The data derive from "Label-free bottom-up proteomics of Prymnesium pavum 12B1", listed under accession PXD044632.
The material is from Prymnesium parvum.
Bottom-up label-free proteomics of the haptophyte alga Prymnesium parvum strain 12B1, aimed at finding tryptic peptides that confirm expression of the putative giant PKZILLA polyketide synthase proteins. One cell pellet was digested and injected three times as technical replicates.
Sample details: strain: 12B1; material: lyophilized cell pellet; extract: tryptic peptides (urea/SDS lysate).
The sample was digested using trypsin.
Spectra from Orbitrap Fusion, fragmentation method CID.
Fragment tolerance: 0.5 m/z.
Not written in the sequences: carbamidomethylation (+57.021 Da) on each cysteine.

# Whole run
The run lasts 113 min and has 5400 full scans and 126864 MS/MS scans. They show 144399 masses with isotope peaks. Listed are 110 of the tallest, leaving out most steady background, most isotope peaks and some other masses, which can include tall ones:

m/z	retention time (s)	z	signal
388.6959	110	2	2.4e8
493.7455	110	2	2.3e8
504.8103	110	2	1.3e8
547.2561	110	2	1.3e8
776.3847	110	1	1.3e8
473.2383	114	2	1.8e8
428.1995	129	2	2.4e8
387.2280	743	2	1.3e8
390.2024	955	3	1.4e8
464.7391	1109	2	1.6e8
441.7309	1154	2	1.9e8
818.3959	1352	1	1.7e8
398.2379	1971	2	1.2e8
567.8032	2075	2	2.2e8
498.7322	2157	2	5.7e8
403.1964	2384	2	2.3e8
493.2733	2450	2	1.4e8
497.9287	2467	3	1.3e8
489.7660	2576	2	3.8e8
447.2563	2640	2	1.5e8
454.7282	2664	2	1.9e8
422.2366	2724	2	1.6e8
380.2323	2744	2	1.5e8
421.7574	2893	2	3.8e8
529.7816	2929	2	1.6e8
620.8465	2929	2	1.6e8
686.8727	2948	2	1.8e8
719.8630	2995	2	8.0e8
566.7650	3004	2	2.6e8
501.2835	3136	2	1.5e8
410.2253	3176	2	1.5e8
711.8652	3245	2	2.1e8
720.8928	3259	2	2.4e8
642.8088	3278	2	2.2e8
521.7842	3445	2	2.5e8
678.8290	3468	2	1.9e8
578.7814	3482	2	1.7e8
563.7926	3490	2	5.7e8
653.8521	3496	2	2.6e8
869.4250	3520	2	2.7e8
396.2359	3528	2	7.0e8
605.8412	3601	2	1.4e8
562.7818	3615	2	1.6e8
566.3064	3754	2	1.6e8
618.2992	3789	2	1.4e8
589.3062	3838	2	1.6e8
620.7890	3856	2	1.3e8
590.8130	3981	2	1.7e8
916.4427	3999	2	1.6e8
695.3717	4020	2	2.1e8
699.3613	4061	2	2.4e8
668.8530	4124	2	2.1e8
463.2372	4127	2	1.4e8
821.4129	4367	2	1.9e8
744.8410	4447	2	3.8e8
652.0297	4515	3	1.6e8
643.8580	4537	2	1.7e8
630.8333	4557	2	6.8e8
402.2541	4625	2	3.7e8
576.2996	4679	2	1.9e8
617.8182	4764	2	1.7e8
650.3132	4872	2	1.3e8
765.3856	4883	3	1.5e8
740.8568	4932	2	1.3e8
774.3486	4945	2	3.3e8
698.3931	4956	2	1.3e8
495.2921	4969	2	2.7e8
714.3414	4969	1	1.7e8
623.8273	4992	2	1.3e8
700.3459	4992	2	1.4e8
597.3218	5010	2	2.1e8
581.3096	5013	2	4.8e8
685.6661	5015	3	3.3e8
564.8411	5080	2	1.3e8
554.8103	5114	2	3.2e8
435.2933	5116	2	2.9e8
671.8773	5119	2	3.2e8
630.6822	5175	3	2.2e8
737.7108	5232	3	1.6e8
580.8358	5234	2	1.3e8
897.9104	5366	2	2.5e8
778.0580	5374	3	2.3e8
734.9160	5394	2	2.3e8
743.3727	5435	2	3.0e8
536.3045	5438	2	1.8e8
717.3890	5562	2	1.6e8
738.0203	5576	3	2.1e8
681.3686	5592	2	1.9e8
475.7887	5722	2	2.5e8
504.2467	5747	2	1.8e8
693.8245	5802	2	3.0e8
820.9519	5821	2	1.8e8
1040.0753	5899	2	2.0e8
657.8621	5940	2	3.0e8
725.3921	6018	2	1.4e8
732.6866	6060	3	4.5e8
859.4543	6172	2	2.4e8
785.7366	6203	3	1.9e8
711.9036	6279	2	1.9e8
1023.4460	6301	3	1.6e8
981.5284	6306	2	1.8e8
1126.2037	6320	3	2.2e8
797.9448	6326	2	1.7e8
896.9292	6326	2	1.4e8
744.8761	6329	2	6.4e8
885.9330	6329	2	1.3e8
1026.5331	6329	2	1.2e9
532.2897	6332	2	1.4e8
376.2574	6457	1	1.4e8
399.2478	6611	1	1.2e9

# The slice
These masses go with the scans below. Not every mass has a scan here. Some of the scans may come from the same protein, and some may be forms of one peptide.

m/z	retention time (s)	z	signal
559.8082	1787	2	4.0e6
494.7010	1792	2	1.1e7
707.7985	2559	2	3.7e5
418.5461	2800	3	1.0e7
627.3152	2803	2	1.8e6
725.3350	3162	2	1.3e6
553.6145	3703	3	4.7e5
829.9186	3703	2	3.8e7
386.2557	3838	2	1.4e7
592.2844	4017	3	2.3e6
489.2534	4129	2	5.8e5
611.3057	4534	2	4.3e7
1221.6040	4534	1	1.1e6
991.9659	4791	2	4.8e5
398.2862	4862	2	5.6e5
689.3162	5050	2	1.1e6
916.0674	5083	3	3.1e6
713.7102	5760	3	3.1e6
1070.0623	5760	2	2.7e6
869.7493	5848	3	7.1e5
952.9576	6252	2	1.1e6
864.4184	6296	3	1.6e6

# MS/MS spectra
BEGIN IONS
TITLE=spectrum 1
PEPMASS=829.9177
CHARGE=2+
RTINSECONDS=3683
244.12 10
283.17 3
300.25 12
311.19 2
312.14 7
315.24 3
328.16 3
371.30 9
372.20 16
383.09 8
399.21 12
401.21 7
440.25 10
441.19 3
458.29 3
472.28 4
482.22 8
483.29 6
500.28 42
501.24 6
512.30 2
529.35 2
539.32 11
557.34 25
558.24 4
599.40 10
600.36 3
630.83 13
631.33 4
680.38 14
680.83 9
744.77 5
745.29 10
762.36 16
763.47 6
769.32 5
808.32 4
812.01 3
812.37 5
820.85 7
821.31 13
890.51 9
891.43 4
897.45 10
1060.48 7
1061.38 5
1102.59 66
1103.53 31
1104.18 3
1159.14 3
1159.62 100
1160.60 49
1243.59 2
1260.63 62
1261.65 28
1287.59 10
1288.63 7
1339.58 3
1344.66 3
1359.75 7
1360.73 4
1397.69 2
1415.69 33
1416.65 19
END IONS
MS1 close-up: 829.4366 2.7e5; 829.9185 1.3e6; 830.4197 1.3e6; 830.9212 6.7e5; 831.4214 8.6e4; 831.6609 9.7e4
Sequences that fit:
1. AVEVTGPDGAYVQGAPK (prob. 99%)
Explained peaks:
244.12  y2
283.17  b3-NH3
300.25  b3
315.24  y3
371.30  a4
372.20  y4
399.21  b4
472.28  a5
500.28  y5 or b5
529.35  a6
539.32  b6-H2O
557.34  b6
558.24  b6 iso1
599.40  y6
600.36  y6 iso1
630.83  y13++
680.38  y14++
745.29  y15++ or y7-NH3
762.36  y7
763.47  y7 iso1
769.32  b8
808.32  b9-H2O
890.51  y9
891.43  y9 iso1
897.45  b10
1060.48  b11
1061.38  b11 iso1
1102.59  y11
1103.53  y11 iso1
1159.62  y12
1160.60  y12 iso1
1243.59  y13-NH3
1260.63  y13
1261.65  y13 iso1
1287.59  b13
1288.63  b13 iso1
1344.66  b14
1359.75  y14
1360.73  y14 iso1
1397.69  b15-H2O
1415.69  b15
1416.65  b15 iso1

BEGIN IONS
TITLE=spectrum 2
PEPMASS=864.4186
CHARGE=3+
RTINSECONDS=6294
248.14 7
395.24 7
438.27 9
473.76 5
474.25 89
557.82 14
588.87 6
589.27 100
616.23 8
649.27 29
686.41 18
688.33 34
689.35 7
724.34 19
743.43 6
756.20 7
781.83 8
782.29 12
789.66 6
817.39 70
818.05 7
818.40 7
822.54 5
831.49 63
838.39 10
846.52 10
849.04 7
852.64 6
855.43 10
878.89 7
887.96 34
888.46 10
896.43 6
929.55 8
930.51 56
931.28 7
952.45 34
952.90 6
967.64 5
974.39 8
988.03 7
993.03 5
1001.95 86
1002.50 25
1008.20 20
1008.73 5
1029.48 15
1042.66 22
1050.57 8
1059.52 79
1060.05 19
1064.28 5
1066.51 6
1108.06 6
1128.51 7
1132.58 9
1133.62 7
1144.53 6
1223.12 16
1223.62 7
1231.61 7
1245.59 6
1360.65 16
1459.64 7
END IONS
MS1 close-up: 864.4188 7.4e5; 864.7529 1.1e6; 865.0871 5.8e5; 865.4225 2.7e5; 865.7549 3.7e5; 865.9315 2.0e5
Sequences that fit:
1. RMDFVPEVSAVDTDVIEVDPETK (prob. 99%)
Explained peaks:
248.14  y2
438.27  b7++
474.25  y4
557.82  b10-H2O++
589.27  y5
616.23  b11++
649.27  b5
688.33  y6
689.35  y6 iso1
724.34  b13++
782.29  b14++
817.39  y7
822.54  b15-H2O++
831.49  b15++
878.89  b16-H2O++
887.96  b16++
930.51  y8
952.45  b17++
974.39  b8
993.03  b18-H2O++
1001.95  b18++
1029.48  y9
1050.57  b19-H2O++
1059.52  b19++
1108.06  b20++
1132.58  b10
1133.62  b10 iso1
1144.53  y10
1223.12  b22++
1231.61  b11
1245.59  y11
1360.65  y12
1459.64  y13

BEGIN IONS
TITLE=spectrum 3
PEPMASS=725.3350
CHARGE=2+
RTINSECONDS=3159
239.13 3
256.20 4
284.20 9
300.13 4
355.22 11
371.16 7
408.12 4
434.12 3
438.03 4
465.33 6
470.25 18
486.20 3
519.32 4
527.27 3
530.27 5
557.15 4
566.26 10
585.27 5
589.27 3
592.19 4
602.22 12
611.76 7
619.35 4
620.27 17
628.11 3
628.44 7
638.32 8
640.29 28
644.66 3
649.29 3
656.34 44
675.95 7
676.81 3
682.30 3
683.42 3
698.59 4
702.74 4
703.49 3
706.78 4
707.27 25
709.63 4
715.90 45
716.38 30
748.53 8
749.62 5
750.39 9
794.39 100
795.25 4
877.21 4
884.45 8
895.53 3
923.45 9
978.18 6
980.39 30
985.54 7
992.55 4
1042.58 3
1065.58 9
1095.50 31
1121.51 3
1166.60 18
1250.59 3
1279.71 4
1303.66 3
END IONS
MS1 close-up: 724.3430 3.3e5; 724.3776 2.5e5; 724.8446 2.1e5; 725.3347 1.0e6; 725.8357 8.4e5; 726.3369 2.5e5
Sequences that fit:
1. VALADGEPMTGTCK (prob. 99%)
Explained peaks:
256.20  a3
284.20  b3
355.22  b4
408.12  y3
465.33  y4
470.25  b5
527.27  b6
566.26  y5
638.32  b7-H2O
640.29  y12++
656.34  b7
675.95  y13++
715.90  precursor-H2O++
794.39  y7
795.25  y7 iso1
884.45  b9
923.45  y8
980.39  y9
985.54  b10
1042.58  b11
1095.50  y10
1166.60  y11
1279.71  y12
1303.66  b13

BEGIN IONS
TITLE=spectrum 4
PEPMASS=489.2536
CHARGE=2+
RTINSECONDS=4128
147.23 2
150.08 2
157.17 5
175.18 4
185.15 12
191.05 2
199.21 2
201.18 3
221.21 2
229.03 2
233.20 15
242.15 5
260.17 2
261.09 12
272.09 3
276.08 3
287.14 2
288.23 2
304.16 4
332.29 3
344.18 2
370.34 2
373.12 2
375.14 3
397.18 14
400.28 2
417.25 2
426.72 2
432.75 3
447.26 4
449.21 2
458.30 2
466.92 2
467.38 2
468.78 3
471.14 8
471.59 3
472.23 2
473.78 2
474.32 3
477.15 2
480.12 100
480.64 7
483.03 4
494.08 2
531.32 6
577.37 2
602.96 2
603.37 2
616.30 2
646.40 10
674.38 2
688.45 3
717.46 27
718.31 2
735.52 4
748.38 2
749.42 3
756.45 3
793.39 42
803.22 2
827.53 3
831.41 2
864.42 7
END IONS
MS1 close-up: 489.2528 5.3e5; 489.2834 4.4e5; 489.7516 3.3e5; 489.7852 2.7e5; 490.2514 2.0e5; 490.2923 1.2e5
Sequences that fit:
1. LAFDNLER (prob. 99%)
Explained peaks:
175.18  y1
185.15  b2
332.29  b3
397.18  y6++
417.25  y3
432.75  y7++
447.26  b4
480.12  precursor-H2O++
531.32  y4
646.40  y5
674.38  b6
793.39  y6
864.42  y7

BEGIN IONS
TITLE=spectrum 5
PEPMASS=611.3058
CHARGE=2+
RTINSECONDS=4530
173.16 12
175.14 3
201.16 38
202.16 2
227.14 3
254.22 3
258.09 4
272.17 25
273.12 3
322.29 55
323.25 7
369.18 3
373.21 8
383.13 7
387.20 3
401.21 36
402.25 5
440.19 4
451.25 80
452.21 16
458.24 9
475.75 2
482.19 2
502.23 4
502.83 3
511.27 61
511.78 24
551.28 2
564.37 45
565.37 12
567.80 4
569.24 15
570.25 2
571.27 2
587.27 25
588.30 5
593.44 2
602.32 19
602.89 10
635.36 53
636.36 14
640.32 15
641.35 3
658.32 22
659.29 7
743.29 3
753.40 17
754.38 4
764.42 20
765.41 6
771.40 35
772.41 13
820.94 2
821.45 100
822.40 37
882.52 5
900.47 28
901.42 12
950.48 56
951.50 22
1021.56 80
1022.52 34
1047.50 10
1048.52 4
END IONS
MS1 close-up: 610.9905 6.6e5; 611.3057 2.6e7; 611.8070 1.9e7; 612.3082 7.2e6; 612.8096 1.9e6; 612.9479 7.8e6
Sequences that fit:
1. SLAEGEALEFR (prob. 99%)
Explained peaks:
173.16  a2
175.14  y1
201.16  b2
254.22  b3-H2O
272.17  b3
322.29  y2
373.21  a4
383.13  b4-H2O
401.21  b4
402.25  b4 iso1
440.19  b5-H2O
451.25  y3
452.21  y3 iso1
458.24  b5
475.75  y8++
511.27  y9++
564.37  y4
565.37  y4 iso1
567.80  y10++
569.24  b6-H2O
587.27  b6
588.30  b6 iso1
602.32  precursor-H2O++
635.36  y5
636.36  y5 iso1
640.32  b7-H2O
658.32  b7
659.29  b7 iso1
753.40  b8-H2O
764.42  y6
765.41  y6 iso1
771.40  b8
772.41  b8 iso1
821.45  y7
822.40  y7 iso1
882.52  b9-H2O
900.47  b9
901.42  b9 iso1
950.48  y8
951.50  y8 iso1
1021.56  y9
1022.52  y9 iso1
1047.50  b10
1048.52  b10 iso1

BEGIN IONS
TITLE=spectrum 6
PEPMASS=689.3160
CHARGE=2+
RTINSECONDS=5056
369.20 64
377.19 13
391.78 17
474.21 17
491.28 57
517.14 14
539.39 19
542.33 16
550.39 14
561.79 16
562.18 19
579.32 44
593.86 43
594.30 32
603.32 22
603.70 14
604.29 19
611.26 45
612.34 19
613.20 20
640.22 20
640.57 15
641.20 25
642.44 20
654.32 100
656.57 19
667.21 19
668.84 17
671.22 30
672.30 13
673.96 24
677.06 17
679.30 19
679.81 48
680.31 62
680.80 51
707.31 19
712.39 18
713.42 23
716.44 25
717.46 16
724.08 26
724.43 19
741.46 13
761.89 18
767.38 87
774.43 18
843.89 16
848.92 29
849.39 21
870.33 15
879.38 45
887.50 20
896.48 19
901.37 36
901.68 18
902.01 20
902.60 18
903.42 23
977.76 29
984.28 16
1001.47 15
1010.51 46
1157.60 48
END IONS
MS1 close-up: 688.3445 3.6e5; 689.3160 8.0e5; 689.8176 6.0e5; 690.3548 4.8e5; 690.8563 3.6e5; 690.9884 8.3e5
Sequences that fit:
1. GYFNELYNETK (prob. 99%)
Explained peaks:
377.19  y3
474.21  y4-NH3
491.28  y4
579.32  y9++
611.26  b5
612.34  b5 iso1
654.32  y5
680.31  precursor-H2O++
707.31  b6-NH3
724.43  b6
767.38  y6
870.33  b7-NH3
887.50  b7
896.48  y7
1001.47  b8
1010.51  y8
1157.60  y9

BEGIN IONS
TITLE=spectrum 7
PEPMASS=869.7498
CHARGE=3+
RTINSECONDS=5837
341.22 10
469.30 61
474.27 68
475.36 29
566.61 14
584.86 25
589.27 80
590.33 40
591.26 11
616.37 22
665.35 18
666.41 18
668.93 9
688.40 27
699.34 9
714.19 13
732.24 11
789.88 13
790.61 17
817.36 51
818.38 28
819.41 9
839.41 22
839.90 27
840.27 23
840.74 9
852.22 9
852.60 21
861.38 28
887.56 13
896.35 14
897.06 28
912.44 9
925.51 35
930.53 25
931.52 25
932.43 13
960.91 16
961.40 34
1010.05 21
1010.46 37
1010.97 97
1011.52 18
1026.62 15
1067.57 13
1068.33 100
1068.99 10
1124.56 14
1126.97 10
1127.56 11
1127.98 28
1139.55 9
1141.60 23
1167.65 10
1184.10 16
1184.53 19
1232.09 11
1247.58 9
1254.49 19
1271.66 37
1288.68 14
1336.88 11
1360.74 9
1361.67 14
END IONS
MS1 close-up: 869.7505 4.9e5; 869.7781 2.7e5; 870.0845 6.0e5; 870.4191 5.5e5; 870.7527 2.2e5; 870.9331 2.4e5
Relative to scan 2, the neutral mass is about 15.99 Da heavier. Shared peaks include that scan's y4, y5, y6, y7, y8 and y12. Shifted by that mass, divided by the ion's charge: that scan's b5 to 665.35, b11 to 1247.58, b14++ to 789.88, b15++ to 839.41, b19++ to 1067.57.
Sequences that fit:
1. RM(ox)DFVPEVSAVDTDVIEVDPETK (prob. 90%)
Explained peaks:
474.27  y4
475.36  y4 iso1
589.27  y5
590.33  y5 iso1
665.35  b5
688.40  y6
789.88  b14++
817.36  y7
818.38  y7 iso1
839.41  b15++
912.44  y8-H2O
930.53  y8
1010.46  b18++
1067.57  b19++
1127.56  y10-NH3
1247.58  b11
1360.74  y12

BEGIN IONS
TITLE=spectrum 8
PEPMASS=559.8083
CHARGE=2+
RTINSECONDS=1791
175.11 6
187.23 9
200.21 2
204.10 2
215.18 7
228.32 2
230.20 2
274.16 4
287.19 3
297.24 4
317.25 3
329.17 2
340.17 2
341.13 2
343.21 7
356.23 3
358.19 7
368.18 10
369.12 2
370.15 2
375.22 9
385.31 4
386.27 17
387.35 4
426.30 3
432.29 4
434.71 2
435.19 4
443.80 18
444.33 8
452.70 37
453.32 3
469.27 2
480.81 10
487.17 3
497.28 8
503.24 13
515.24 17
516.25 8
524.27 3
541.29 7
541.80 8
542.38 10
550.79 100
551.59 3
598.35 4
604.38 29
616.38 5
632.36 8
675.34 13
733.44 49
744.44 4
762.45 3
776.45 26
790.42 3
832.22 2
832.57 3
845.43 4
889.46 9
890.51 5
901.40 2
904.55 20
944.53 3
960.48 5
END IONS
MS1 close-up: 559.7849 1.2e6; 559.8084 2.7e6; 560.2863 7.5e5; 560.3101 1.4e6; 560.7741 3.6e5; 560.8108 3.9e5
Sequences that fit:
1. ARTDATTIAAK (prob. 99%)
Explained peaks:
329.17  b3
385.31  y4-NH3
426.30  b4-H2O
444.33  b4
497.28  b5-H2O
503.24  y5
515.24  b5
524.27  y10++
550.79  precursor-H2O++
598.35  b6-H2O
604.38  y6
616.38  b6
675.34  y7
790.42  y8
901.40  b9
944.53  a10

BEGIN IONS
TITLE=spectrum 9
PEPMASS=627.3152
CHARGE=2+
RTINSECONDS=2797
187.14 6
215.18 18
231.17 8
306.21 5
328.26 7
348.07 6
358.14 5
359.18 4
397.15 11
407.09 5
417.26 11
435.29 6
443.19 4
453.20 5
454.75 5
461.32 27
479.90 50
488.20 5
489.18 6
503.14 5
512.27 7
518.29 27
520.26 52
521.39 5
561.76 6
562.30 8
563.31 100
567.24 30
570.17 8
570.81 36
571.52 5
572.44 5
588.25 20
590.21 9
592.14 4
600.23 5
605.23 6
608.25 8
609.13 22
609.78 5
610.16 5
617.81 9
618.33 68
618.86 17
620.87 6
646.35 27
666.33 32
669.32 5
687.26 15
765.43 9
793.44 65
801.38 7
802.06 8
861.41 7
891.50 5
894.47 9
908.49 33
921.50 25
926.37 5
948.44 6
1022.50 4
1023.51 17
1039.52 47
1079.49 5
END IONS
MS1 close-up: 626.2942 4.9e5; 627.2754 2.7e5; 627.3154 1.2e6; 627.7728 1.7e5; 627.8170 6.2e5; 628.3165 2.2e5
Sequences that fit:
1. LTMDFQTNKR (prob. 99%)
Explained peaks:
187.14  a2
215.18  b2
328.26  b3-H2O
397.15  y6++
417.26  y3
443.19  b4-H2O
454.75  y7++
461.32  b4
518.29  y4
520.26  y8++
570.81  y9++
590.21  b5-H2O
608.25  b5
618.33  precursor-H2O++
646.35  y5
793.44  y6
891.50  y7-NH3
908.49  y7
1022.50  y8-NH3
1039.52  y8
1079.49  b9

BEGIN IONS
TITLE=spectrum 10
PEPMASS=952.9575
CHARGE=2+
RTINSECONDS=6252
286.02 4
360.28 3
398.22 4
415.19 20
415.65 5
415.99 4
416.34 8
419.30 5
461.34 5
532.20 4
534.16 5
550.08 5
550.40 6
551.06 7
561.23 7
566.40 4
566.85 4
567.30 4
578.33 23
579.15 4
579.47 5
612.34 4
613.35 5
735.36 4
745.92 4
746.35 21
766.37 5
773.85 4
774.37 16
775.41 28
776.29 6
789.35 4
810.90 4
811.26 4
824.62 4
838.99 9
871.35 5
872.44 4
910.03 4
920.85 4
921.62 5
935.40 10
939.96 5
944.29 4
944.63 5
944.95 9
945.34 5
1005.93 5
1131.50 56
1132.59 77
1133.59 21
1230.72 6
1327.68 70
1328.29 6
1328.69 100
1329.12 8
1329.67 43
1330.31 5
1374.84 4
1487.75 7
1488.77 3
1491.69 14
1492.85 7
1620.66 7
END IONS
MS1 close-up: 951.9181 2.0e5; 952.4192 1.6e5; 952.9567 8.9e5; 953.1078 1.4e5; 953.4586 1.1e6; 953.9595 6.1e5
Sequences that fit:
1. WVEYPVPSGTWAIEDR (prob. 99%)
Explained peaks:
286.02  b2
398.22  b3-NH3
415.19  b3
419.30  y3
532.20  y4
550.40  a4
561.23  b4-NH3
566.40  y10++
578.33  b4
579.15  b4 iso1
745.92  y13++
746.35  a6
774.37  b6
789.35  y6
871.35  b7
944.95  precursor-NH3++
1131.50  y10
1230.72  y11
1327.68  y12

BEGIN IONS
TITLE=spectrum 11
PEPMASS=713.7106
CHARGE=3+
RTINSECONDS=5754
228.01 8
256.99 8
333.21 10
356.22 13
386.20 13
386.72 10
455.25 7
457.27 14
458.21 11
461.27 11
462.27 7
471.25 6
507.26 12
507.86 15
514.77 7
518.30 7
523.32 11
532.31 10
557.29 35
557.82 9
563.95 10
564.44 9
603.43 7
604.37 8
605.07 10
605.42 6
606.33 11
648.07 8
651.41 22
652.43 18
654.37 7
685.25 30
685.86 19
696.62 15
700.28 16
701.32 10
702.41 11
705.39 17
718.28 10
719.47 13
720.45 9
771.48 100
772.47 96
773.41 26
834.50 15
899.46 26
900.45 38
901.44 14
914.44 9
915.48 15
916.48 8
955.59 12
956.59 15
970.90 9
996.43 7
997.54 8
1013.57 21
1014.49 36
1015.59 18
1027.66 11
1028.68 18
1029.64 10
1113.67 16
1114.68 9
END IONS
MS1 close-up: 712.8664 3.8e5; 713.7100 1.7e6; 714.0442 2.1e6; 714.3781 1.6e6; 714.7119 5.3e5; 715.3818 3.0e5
Sequences that fit:
1. ALDM(ox)ASLPVVVQQPAAAGAWK (prob. 99%)
Explained peaks:
333.21  y2
386.20  y3-H2O or y8++
461.27  y4
507.26  b10++
518.30  b5
532.31  y5
557.29  b11++
563.95  y11++
603.43  y6
604.37  y12-H2O++
685.25  b13++
700.28  b7-H2O
718.28  b7
771.48  y8
899.46  y9
914.44  b9
1013.57  b10
1027.66  y10

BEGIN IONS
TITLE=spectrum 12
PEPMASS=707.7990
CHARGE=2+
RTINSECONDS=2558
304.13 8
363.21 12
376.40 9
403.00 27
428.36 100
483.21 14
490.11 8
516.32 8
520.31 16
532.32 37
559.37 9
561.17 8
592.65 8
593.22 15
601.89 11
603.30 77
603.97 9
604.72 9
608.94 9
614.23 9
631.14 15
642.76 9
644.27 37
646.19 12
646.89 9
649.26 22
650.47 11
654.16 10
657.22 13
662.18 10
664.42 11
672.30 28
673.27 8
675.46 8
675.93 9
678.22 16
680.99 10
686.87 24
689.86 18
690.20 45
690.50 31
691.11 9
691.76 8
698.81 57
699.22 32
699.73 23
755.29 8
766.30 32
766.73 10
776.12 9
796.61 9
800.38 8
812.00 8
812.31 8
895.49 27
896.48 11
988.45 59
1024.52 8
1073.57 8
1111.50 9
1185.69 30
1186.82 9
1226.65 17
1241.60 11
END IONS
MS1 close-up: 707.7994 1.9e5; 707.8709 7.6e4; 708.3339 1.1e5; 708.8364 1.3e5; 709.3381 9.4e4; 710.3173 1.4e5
Sequences that fit:
1. STSDEEYAEVER (prob. 99%)
Explained peaks:
304.13  y2
363.21  a4
520.31  b5
532.32  y4
603.30  y5
649.26  b6
664.42  y11++
698.81  precursor-H2O++
766.30  y6
812.31  b7
895.49  y7
896.48  y7 iso1
1024.52  y8
1111.50  b10
1226.65  y10

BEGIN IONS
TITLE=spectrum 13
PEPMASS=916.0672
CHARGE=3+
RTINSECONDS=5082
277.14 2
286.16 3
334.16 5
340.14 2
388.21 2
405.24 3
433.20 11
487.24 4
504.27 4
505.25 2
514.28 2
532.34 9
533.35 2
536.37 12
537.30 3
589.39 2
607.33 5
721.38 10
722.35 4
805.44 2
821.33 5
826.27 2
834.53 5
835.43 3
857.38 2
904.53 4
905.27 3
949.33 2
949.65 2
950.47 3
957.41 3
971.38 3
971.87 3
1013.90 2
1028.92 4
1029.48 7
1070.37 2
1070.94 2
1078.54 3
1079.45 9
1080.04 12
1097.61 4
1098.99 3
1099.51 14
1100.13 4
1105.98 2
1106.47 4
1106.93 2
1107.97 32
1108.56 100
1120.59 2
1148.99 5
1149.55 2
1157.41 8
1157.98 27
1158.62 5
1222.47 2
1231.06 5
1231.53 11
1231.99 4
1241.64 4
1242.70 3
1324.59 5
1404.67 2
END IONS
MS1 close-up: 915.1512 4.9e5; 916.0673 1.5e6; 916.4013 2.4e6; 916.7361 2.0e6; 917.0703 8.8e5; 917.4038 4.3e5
Sequences that fit:
1. VGEFVGTDDNGNHYYEDLNAPYTR (prob. 99%)
Explained peaks:
286.16  b3
405.24  a4
433.20  b4
514.28  b5-H2O
532.34  b5
533.35  b5 iso1
536.37  y4
537.30  y4 iso1
607.33  y5
721.38  y6
722.35  y6 iso1
805.44  b8
834.53  y7
835.43  y7 iso1
971.38  y16++
1028.92  y17++
1078.54  y9
1079.45  y18++
1098.99  y19-H2O++
1107.97  y19++
1157.98  y20++
1231.53  y21++
1241.64  y10
1242.70  y10 iso1
1404.67  y11

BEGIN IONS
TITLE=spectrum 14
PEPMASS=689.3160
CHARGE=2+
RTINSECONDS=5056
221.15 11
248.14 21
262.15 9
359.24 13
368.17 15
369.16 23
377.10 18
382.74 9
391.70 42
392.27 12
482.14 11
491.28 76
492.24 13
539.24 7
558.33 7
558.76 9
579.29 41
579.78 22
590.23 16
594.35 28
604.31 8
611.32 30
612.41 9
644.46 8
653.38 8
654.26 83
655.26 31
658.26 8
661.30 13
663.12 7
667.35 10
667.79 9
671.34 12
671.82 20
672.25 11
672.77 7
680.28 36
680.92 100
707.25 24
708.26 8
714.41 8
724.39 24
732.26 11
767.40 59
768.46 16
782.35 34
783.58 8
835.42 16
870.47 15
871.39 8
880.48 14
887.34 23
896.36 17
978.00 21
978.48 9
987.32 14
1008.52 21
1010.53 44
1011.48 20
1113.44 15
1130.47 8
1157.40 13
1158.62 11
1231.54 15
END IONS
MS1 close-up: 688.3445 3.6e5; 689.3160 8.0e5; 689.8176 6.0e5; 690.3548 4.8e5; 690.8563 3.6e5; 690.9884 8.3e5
Same precursor as scan 6 and at about the same time. Shared peaks include scan 6's y3, y4, y5, y6, y7, y8, y9 and y9++.
Sequences that fit:
1. GYFNELYNETK (prob. 99%)
Explained peaks:
221.15  b2
248.14  y2
359.24  y3-H2O
368.17  b3
377.10  y3
482.14  b4
491.28  y4
492.24  y4 iso1
579.29  y9++
594.35  b5-NH3
611.32  b5
612.41  b5 iso1
654.26  y5
655.26  y5 iso1
680.28  precursor-H2O++
707.25  b6-NH3
708.26  b6-NH3 iso1
724.39  b6
767.40  y6
768.46  y6 iso1
870.47  b7-NH3
871.39  b7-NH3 iso1
887.34  b7
896.36  y7
1010.53  y8
1011.48  y8 iso1
1113.44  b9-NH3
1130.47  b9
1157.40  y9
1231.54  b10

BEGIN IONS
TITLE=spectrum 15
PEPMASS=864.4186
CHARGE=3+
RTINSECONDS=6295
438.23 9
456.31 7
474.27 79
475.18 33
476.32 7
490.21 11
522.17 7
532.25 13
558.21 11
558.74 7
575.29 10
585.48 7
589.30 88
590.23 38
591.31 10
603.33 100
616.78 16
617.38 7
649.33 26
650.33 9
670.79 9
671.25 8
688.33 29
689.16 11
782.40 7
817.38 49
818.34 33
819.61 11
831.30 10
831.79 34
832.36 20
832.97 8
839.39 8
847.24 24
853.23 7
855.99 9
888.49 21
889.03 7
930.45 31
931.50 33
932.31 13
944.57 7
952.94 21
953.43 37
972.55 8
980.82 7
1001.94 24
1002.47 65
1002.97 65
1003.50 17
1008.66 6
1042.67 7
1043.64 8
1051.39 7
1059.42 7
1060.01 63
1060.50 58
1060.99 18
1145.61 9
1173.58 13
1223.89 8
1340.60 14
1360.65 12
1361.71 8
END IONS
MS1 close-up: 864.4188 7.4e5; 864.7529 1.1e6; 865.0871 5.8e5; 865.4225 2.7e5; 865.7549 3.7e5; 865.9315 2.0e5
Same precursor as scan 2 and at about the same time. Recurring here: scan 2's b17++, b19++, y4, y5, y6, y7, y8 and y12.
Sequences that fit:
1. RMDFVPEVSAVDTDVIEVDPETK (prob. 90%)
Explained peaks:
438.23  b7++
456.31  y4-H2O
474.27  y4
475.18  y4 iso1
532.25  b4-H2O
589.30  y5
590.23  y5 iso1
616.78  b11++
649.33  b5
650.33  b5 iso1
671.25  y6-NH3
688.33  y6
689.16  y6 iso1
817.38  y7
818.34  y7 iso1
831.79  b15++
930.45  y8
952.94  b17++
1002.47  b18++
1043.64  b9-H2O
1060.01  b19++
1360.65  y12
1361.71  y12 iso1

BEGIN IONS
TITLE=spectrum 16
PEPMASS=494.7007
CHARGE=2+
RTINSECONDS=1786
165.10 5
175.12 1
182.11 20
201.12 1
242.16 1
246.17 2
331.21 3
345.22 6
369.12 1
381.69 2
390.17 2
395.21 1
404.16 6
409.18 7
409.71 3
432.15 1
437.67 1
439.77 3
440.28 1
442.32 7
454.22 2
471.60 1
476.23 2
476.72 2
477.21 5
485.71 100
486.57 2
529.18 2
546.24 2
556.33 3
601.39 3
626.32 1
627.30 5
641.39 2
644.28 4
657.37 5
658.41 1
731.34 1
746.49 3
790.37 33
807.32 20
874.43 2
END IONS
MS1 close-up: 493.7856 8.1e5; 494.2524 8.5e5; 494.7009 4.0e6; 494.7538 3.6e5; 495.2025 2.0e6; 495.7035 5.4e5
Sequences that fit:
1. QERDDYY (prob. 75%)
2. another sequence or form (prob. 25%)
Explained peaks:
165.10  y1-NH3
182.11  y1
345.22  y2
404.16  b6++
485.71  precursor-H2O++
627.30  b5-NH3
644.28  b5
790.37  b6-NH3
807.32  b6

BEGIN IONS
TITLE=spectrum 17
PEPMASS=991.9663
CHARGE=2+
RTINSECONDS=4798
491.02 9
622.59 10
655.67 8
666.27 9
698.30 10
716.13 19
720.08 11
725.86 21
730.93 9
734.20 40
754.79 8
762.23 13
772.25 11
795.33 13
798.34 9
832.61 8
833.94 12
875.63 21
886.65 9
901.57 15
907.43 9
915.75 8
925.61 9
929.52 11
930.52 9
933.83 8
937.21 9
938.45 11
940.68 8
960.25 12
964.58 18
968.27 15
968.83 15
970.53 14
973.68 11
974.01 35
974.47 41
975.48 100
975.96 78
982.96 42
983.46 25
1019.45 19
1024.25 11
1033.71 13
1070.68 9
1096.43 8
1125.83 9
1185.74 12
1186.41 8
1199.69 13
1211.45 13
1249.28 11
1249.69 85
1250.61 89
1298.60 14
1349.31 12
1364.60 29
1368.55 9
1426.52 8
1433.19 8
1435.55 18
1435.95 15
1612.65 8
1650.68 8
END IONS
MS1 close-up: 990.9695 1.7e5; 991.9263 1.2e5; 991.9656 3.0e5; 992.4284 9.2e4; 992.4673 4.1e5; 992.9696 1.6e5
Sequences that fit:
1. GPYTEADPTSPLNVYGSSK (prob. 90%)
Explained peaks:
734.20  b7
964.58  y9
982.96  precursor-H2O++
1019.45  b10
1211.45  b12-H2O
1249.69  y12
1364.60  y13
1435.55  y14

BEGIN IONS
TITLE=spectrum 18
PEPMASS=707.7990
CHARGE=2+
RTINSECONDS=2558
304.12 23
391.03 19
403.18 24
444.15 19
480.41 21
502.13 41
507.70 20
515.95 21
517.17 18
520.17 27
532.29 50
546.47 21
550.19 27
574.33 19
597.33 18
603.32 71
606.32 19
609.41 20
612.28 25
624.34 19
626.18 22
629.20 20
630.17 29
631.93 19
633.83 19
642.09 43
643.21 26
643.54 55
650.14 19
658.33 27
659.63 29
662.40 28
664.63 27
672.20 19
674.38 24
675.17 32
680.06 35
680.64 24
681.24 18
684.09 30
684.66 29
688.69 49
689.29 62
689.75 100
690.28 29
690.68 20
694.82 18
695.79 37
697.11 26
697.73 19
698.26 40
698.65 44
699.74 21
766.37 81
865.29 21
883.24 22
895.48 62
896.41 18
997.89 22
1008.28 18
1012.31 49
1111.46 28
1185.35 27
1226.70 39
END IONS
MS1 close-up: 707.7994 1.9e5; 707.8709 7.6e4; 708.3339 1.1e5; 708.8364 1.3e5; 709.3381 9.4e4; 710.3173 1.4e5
The same precursor as scan 12 and at about the same time. The peaks in common include that scan's b5, b10, y2, y4, y5, y6, y7 and y10.
Sequences that fit:
1. STSDEEYAEVER (prob. 99%)
Explained peaks:
304.12  y2
391.03  b4
403.18  y3
502.13  b5-H2O
520.17  b5
532.29  y4
603.32  y5
698.65  precursor-H2O++
766.37  y6
865.29  b8-H2O
883.24  b8
895.48  y7
896.41  y7 iso1
1012.31  b9
1111.46  b10
1226.70  y10

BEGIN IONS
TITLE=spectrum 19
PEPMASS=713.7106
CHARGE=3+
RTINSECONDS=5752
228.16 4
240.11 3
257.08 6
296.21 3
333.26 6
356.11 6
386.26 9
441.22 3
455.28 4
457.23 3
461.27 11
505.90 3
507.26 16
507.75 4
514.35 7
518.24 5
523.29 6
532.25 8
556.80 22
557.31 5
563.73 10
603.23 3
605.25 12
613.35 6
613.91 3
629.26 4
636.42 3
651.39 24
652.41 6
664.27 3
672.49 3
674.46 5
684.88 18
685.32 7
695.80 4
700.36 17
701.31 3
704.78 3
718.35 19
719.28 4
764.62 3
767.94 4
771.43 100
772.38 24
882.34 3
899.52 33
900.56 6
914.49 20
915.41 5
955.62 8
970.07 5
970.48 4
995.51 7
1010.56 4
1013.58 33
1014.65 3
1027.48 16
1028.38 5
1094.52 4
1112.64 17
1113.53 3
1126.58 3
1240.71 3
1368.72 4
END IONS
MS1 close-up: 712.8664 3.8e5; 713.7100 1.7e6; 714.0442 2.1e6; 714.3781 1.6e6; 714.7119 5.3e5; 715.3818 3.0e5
The same precursor as scan 11 and at about the same time. The peaks in common include scan 11's b13++, y2, y4, y5, y8, y9, y10 and y11++.
Sequences that fit:
1. ALDM(ox)ASLPVVVQQPAAAGAWK (prob. 99%)
Explained peaks:
333.26  y2
386.26  y3-H2O or y8++
461.27  y4
507.26  b10++
518.24  b5
532.25  y5
556.80  b11++
563.73  y11++
605.25  b6
613.35  y12++
674.46  y7
684.88  b13++
700.36  b7-H2O
701.31  b7-H2O iso1
718.35  b7
719.28  b7 iso1
767.94  y15++
771.43  y8
772.38  y8 iso1
899.52  y9
900.56  y9 iso1
914.49  b9
915.41  b9 iso1
995.51  b10-H2O
1010.56  y10-NH3
1013.58  b10
1014.65  b10 iso1
1027.48  y10
1028.38  y10 iso1
1112.64  b11
1113.53  b11 iso1
1126.58  y11
1240.71  b12
1368.72  b13

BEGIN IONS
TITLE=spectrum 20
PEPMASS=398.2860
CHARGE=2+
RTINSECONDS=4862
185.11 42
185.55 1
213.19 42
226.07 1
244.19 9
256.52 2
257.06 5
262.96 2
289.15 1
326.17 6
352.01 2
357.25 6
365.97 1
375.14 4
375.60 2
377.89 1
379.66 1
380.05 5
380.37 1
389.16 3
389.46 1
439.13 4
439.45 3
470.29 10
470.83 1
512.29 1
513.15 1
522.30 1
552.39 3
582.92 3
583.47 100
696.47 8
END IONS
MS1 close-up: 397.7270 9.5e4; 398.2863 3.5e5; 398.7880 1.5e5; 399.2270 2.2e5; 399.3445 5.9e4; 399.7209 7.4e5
Sequences that fit:
1. VLLLIPK (prob. 99%)
Explained peaks:
185.11  a2
213.19  b2
244.19  y2
326.17  b3
357.25  y3
439.45  b4
470.29  y4
552.39  b5
583.47  y5
696.47  y6

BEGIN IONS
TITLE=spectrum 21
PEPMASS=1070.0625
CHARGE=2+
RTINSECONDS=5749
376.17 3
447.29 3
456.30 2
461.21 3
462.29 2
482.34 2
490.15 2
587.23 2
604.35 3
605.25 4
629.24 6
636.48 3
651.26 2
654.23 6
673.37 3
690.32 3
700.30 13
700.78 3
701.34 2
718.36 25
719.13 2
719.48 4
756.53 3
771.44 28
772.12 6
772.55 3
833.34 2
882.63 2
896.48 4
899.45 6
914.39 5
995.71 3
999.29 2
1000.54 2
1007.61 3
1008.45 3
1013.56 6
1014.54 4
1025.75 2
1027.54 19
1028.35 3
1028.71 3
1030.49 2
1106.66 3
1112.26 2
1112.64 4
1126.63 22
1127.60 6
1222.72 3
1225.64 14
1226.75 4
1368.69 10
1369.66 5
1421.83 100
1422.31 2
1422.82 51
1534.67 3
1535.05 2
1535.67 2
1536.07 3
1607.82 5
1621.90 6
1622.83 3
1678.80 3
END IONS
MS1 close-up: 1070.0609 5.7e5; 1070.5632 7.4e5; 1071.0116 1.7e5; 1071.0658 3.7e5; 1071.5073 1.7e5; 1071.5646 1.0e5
Same neutral mass as scan 11, at another charge and at about the same time. Shared peaks include scan 11's b7, b9, b10, y4, y8, y9 and y10.
Sequences that fit:
1. ALDM(ox)ASLPVVVQQPAAAGAWK (prob. 99%)
Explained peaks:
447.29  b4
461.21  y4
587.23  b6-H2O
605.25  b6
690.32  a7
700.30  b7-H2O
718.36  b7
771.44  y8
896.48  b9-H2O
899.45  y9
914.39  b9
1013.56  b10
1014.54  b10 iso1
1027.54  y10
1028.35  y10 iso1
1112.64  b11
1126.63  y11
1127.60  y11 iso1
1222.72  b12-H2O
1225.64  y12
1226.75  y12 iso1
1368.69  b13
1369.66  b13 iso1
1421.83  y14
1607.82  b16
1621.90  y16
1622.83  y16 iso1
1678.80  b17

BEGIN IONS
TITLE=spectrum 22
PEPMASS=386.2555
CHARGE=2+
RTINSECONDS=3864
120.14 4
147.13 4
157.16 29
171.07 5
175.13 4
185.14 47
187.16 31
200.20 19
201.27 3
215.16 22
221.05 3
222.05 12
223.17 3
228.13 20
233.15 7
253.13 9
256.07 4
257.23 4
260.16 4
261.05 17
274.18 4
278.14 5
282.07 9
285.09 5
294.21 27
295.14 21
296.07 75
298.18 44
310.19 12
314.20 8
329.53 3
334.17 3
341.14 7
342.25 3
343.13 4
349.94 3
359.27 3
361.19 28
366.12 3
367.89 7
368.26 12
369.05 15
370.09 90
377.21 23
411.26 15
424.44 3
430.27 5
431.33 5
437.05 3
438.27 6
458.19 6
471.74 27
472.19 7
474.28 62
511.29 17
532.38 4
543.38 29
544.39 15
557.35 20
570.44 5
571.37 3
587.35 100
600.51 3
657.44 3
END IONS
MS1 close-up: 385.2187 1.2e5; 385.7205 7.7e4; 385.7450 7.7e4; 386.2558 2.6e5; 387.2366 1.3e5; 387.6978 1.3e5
Sequences that fit: unknown

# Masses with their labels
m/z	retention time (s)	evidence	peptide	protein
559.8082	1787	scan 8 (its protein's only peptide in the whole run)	ARTDATTIAAK	Uncharacterized protein (A0AB34JX36) (rests on one peptide)
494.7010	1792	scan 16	QERDDYY (uncertain)	CSD domain-containing protein (A0AB34IQR9), if the peptide is right
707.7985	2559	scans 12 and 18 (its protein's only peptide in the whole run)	STSDEEYAEVER	N-acetyltransferase domain-containing protein (A0AB34JE80) (rests on one peptide)
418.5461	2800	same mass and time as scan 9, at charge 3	LTMDFQTNKR	40S ribosomal protein S17 (A0AB34IVW9)
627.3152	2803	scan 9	LTMDFQTNKR	40S ribosomal protein S17 (A0AB34IVW9)
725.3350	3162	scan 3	VALADGEPMTGTCK	CSD domain-containing protein (A0AB34IQR9)
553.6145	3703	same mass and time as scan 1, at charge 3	AVEVTGPDGAYVQGAPK	CSD domain-containing protein (A0AB34IQR9)
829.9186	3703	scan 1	AVEVTGPDGAYVQGAPK	CSD domain-containing protein (A0AB34IQR9)
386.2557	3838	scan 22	unassigned	-
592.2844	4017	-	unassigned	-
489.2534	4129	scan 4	LAFDNLER	non-specific serine/threonine protein kinase (A0AB34IYJ5)
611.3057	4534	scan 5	SLAEGEALEFR	CSD domain-containing protein (A0AB34IQR9)
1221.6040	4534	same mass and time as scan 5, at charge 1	SLAEGEALEFR	CSD domain-containing protein (A0AB34IQR9)
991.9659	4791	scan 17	GPYTEADPTSPLNVYGSSK	RmlD-like substrate binding domain-containing protein (A0AB34JY56)
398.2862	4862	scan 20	VLLLIPK	non-specific serine/threonine protein kinase (A0AB34IYJ5)
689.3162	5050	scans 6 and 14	GYFNELYNETK	RmlD-like substrate binding domain-containing protein (A0AB34JY56)
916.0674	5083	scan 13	VGEFVGTDDNGNHYYEDLNAPYTR	NADH dehydrogenase [ubiquinone] 1 alpha subcomplex subunit 12 (A0AB34JD22)
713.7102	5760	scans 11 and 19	ALDM(ox)ASLPVVVQQPAAAGAWK	40S ribosomal protein S17 (A0AB34IVW9)
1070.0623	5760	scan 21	ALDM(ox)ASLPVVVQQPAAAGAWK	40S ribosomal protein S17 (A0AB34IVW9)
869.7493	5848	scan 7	RM(ox)DFVPEVSAVDTDVIEVDPETK	40S ribosomal protein S17 (A0AB34IVW9)
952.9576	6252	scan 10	WVEYPVPSGTWAIEDR	NADH dehydrogenase [ubiquinone] 1 alpha subcomplex subunit 12 (A0AB34JD22)
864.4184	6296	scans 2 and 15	RMDFVPEVSAVDTDVIEVDPETK	40S ribosomal protein S17 (A0AB34IVW9)

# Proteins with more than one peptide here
- Scans 1, 3 and 5: 3 peptides of CSD domain-containing protein (AB1Y20_012360, A0AB34IQR9). These scans cover residues 82-95, 129-139 and 151-167 of its 174 residues. Scan 16 may belong here too.
- Scans 2, 7, 9, 11, 15, 19 and 21: 3 peptides of 40S ribosomal protein S17 (AB1Y20_008200, A0AB34IVW9). These scans cover residues 70-79, 127-149 and 154-174 of its 185 residues.
- Scans 4 and 20: 2 peptides of non-specific serine/threonine protein kinase (AB1Y20_004789, A0AB34IYJ5). These scans cover residues 216-222 and 440-447 of its 526 residues.
- Scans 6, 14 and 17: 2 peptides of RmlD-like substrate binding domain-containing protein (AB1Y20_015939, A0AB34JY56). These scans cover residues 26-36 and 309-327 of its 346 residues.
- Scans 10 and 13: 2 peptides of NADH dehydrogenase [ubiquinone] 1 alpha subcomplex subunit 12 (AB1Y20_023374, A0AB34JD22). These scans cover residues 84-107 and 110-125 of its 231 residues.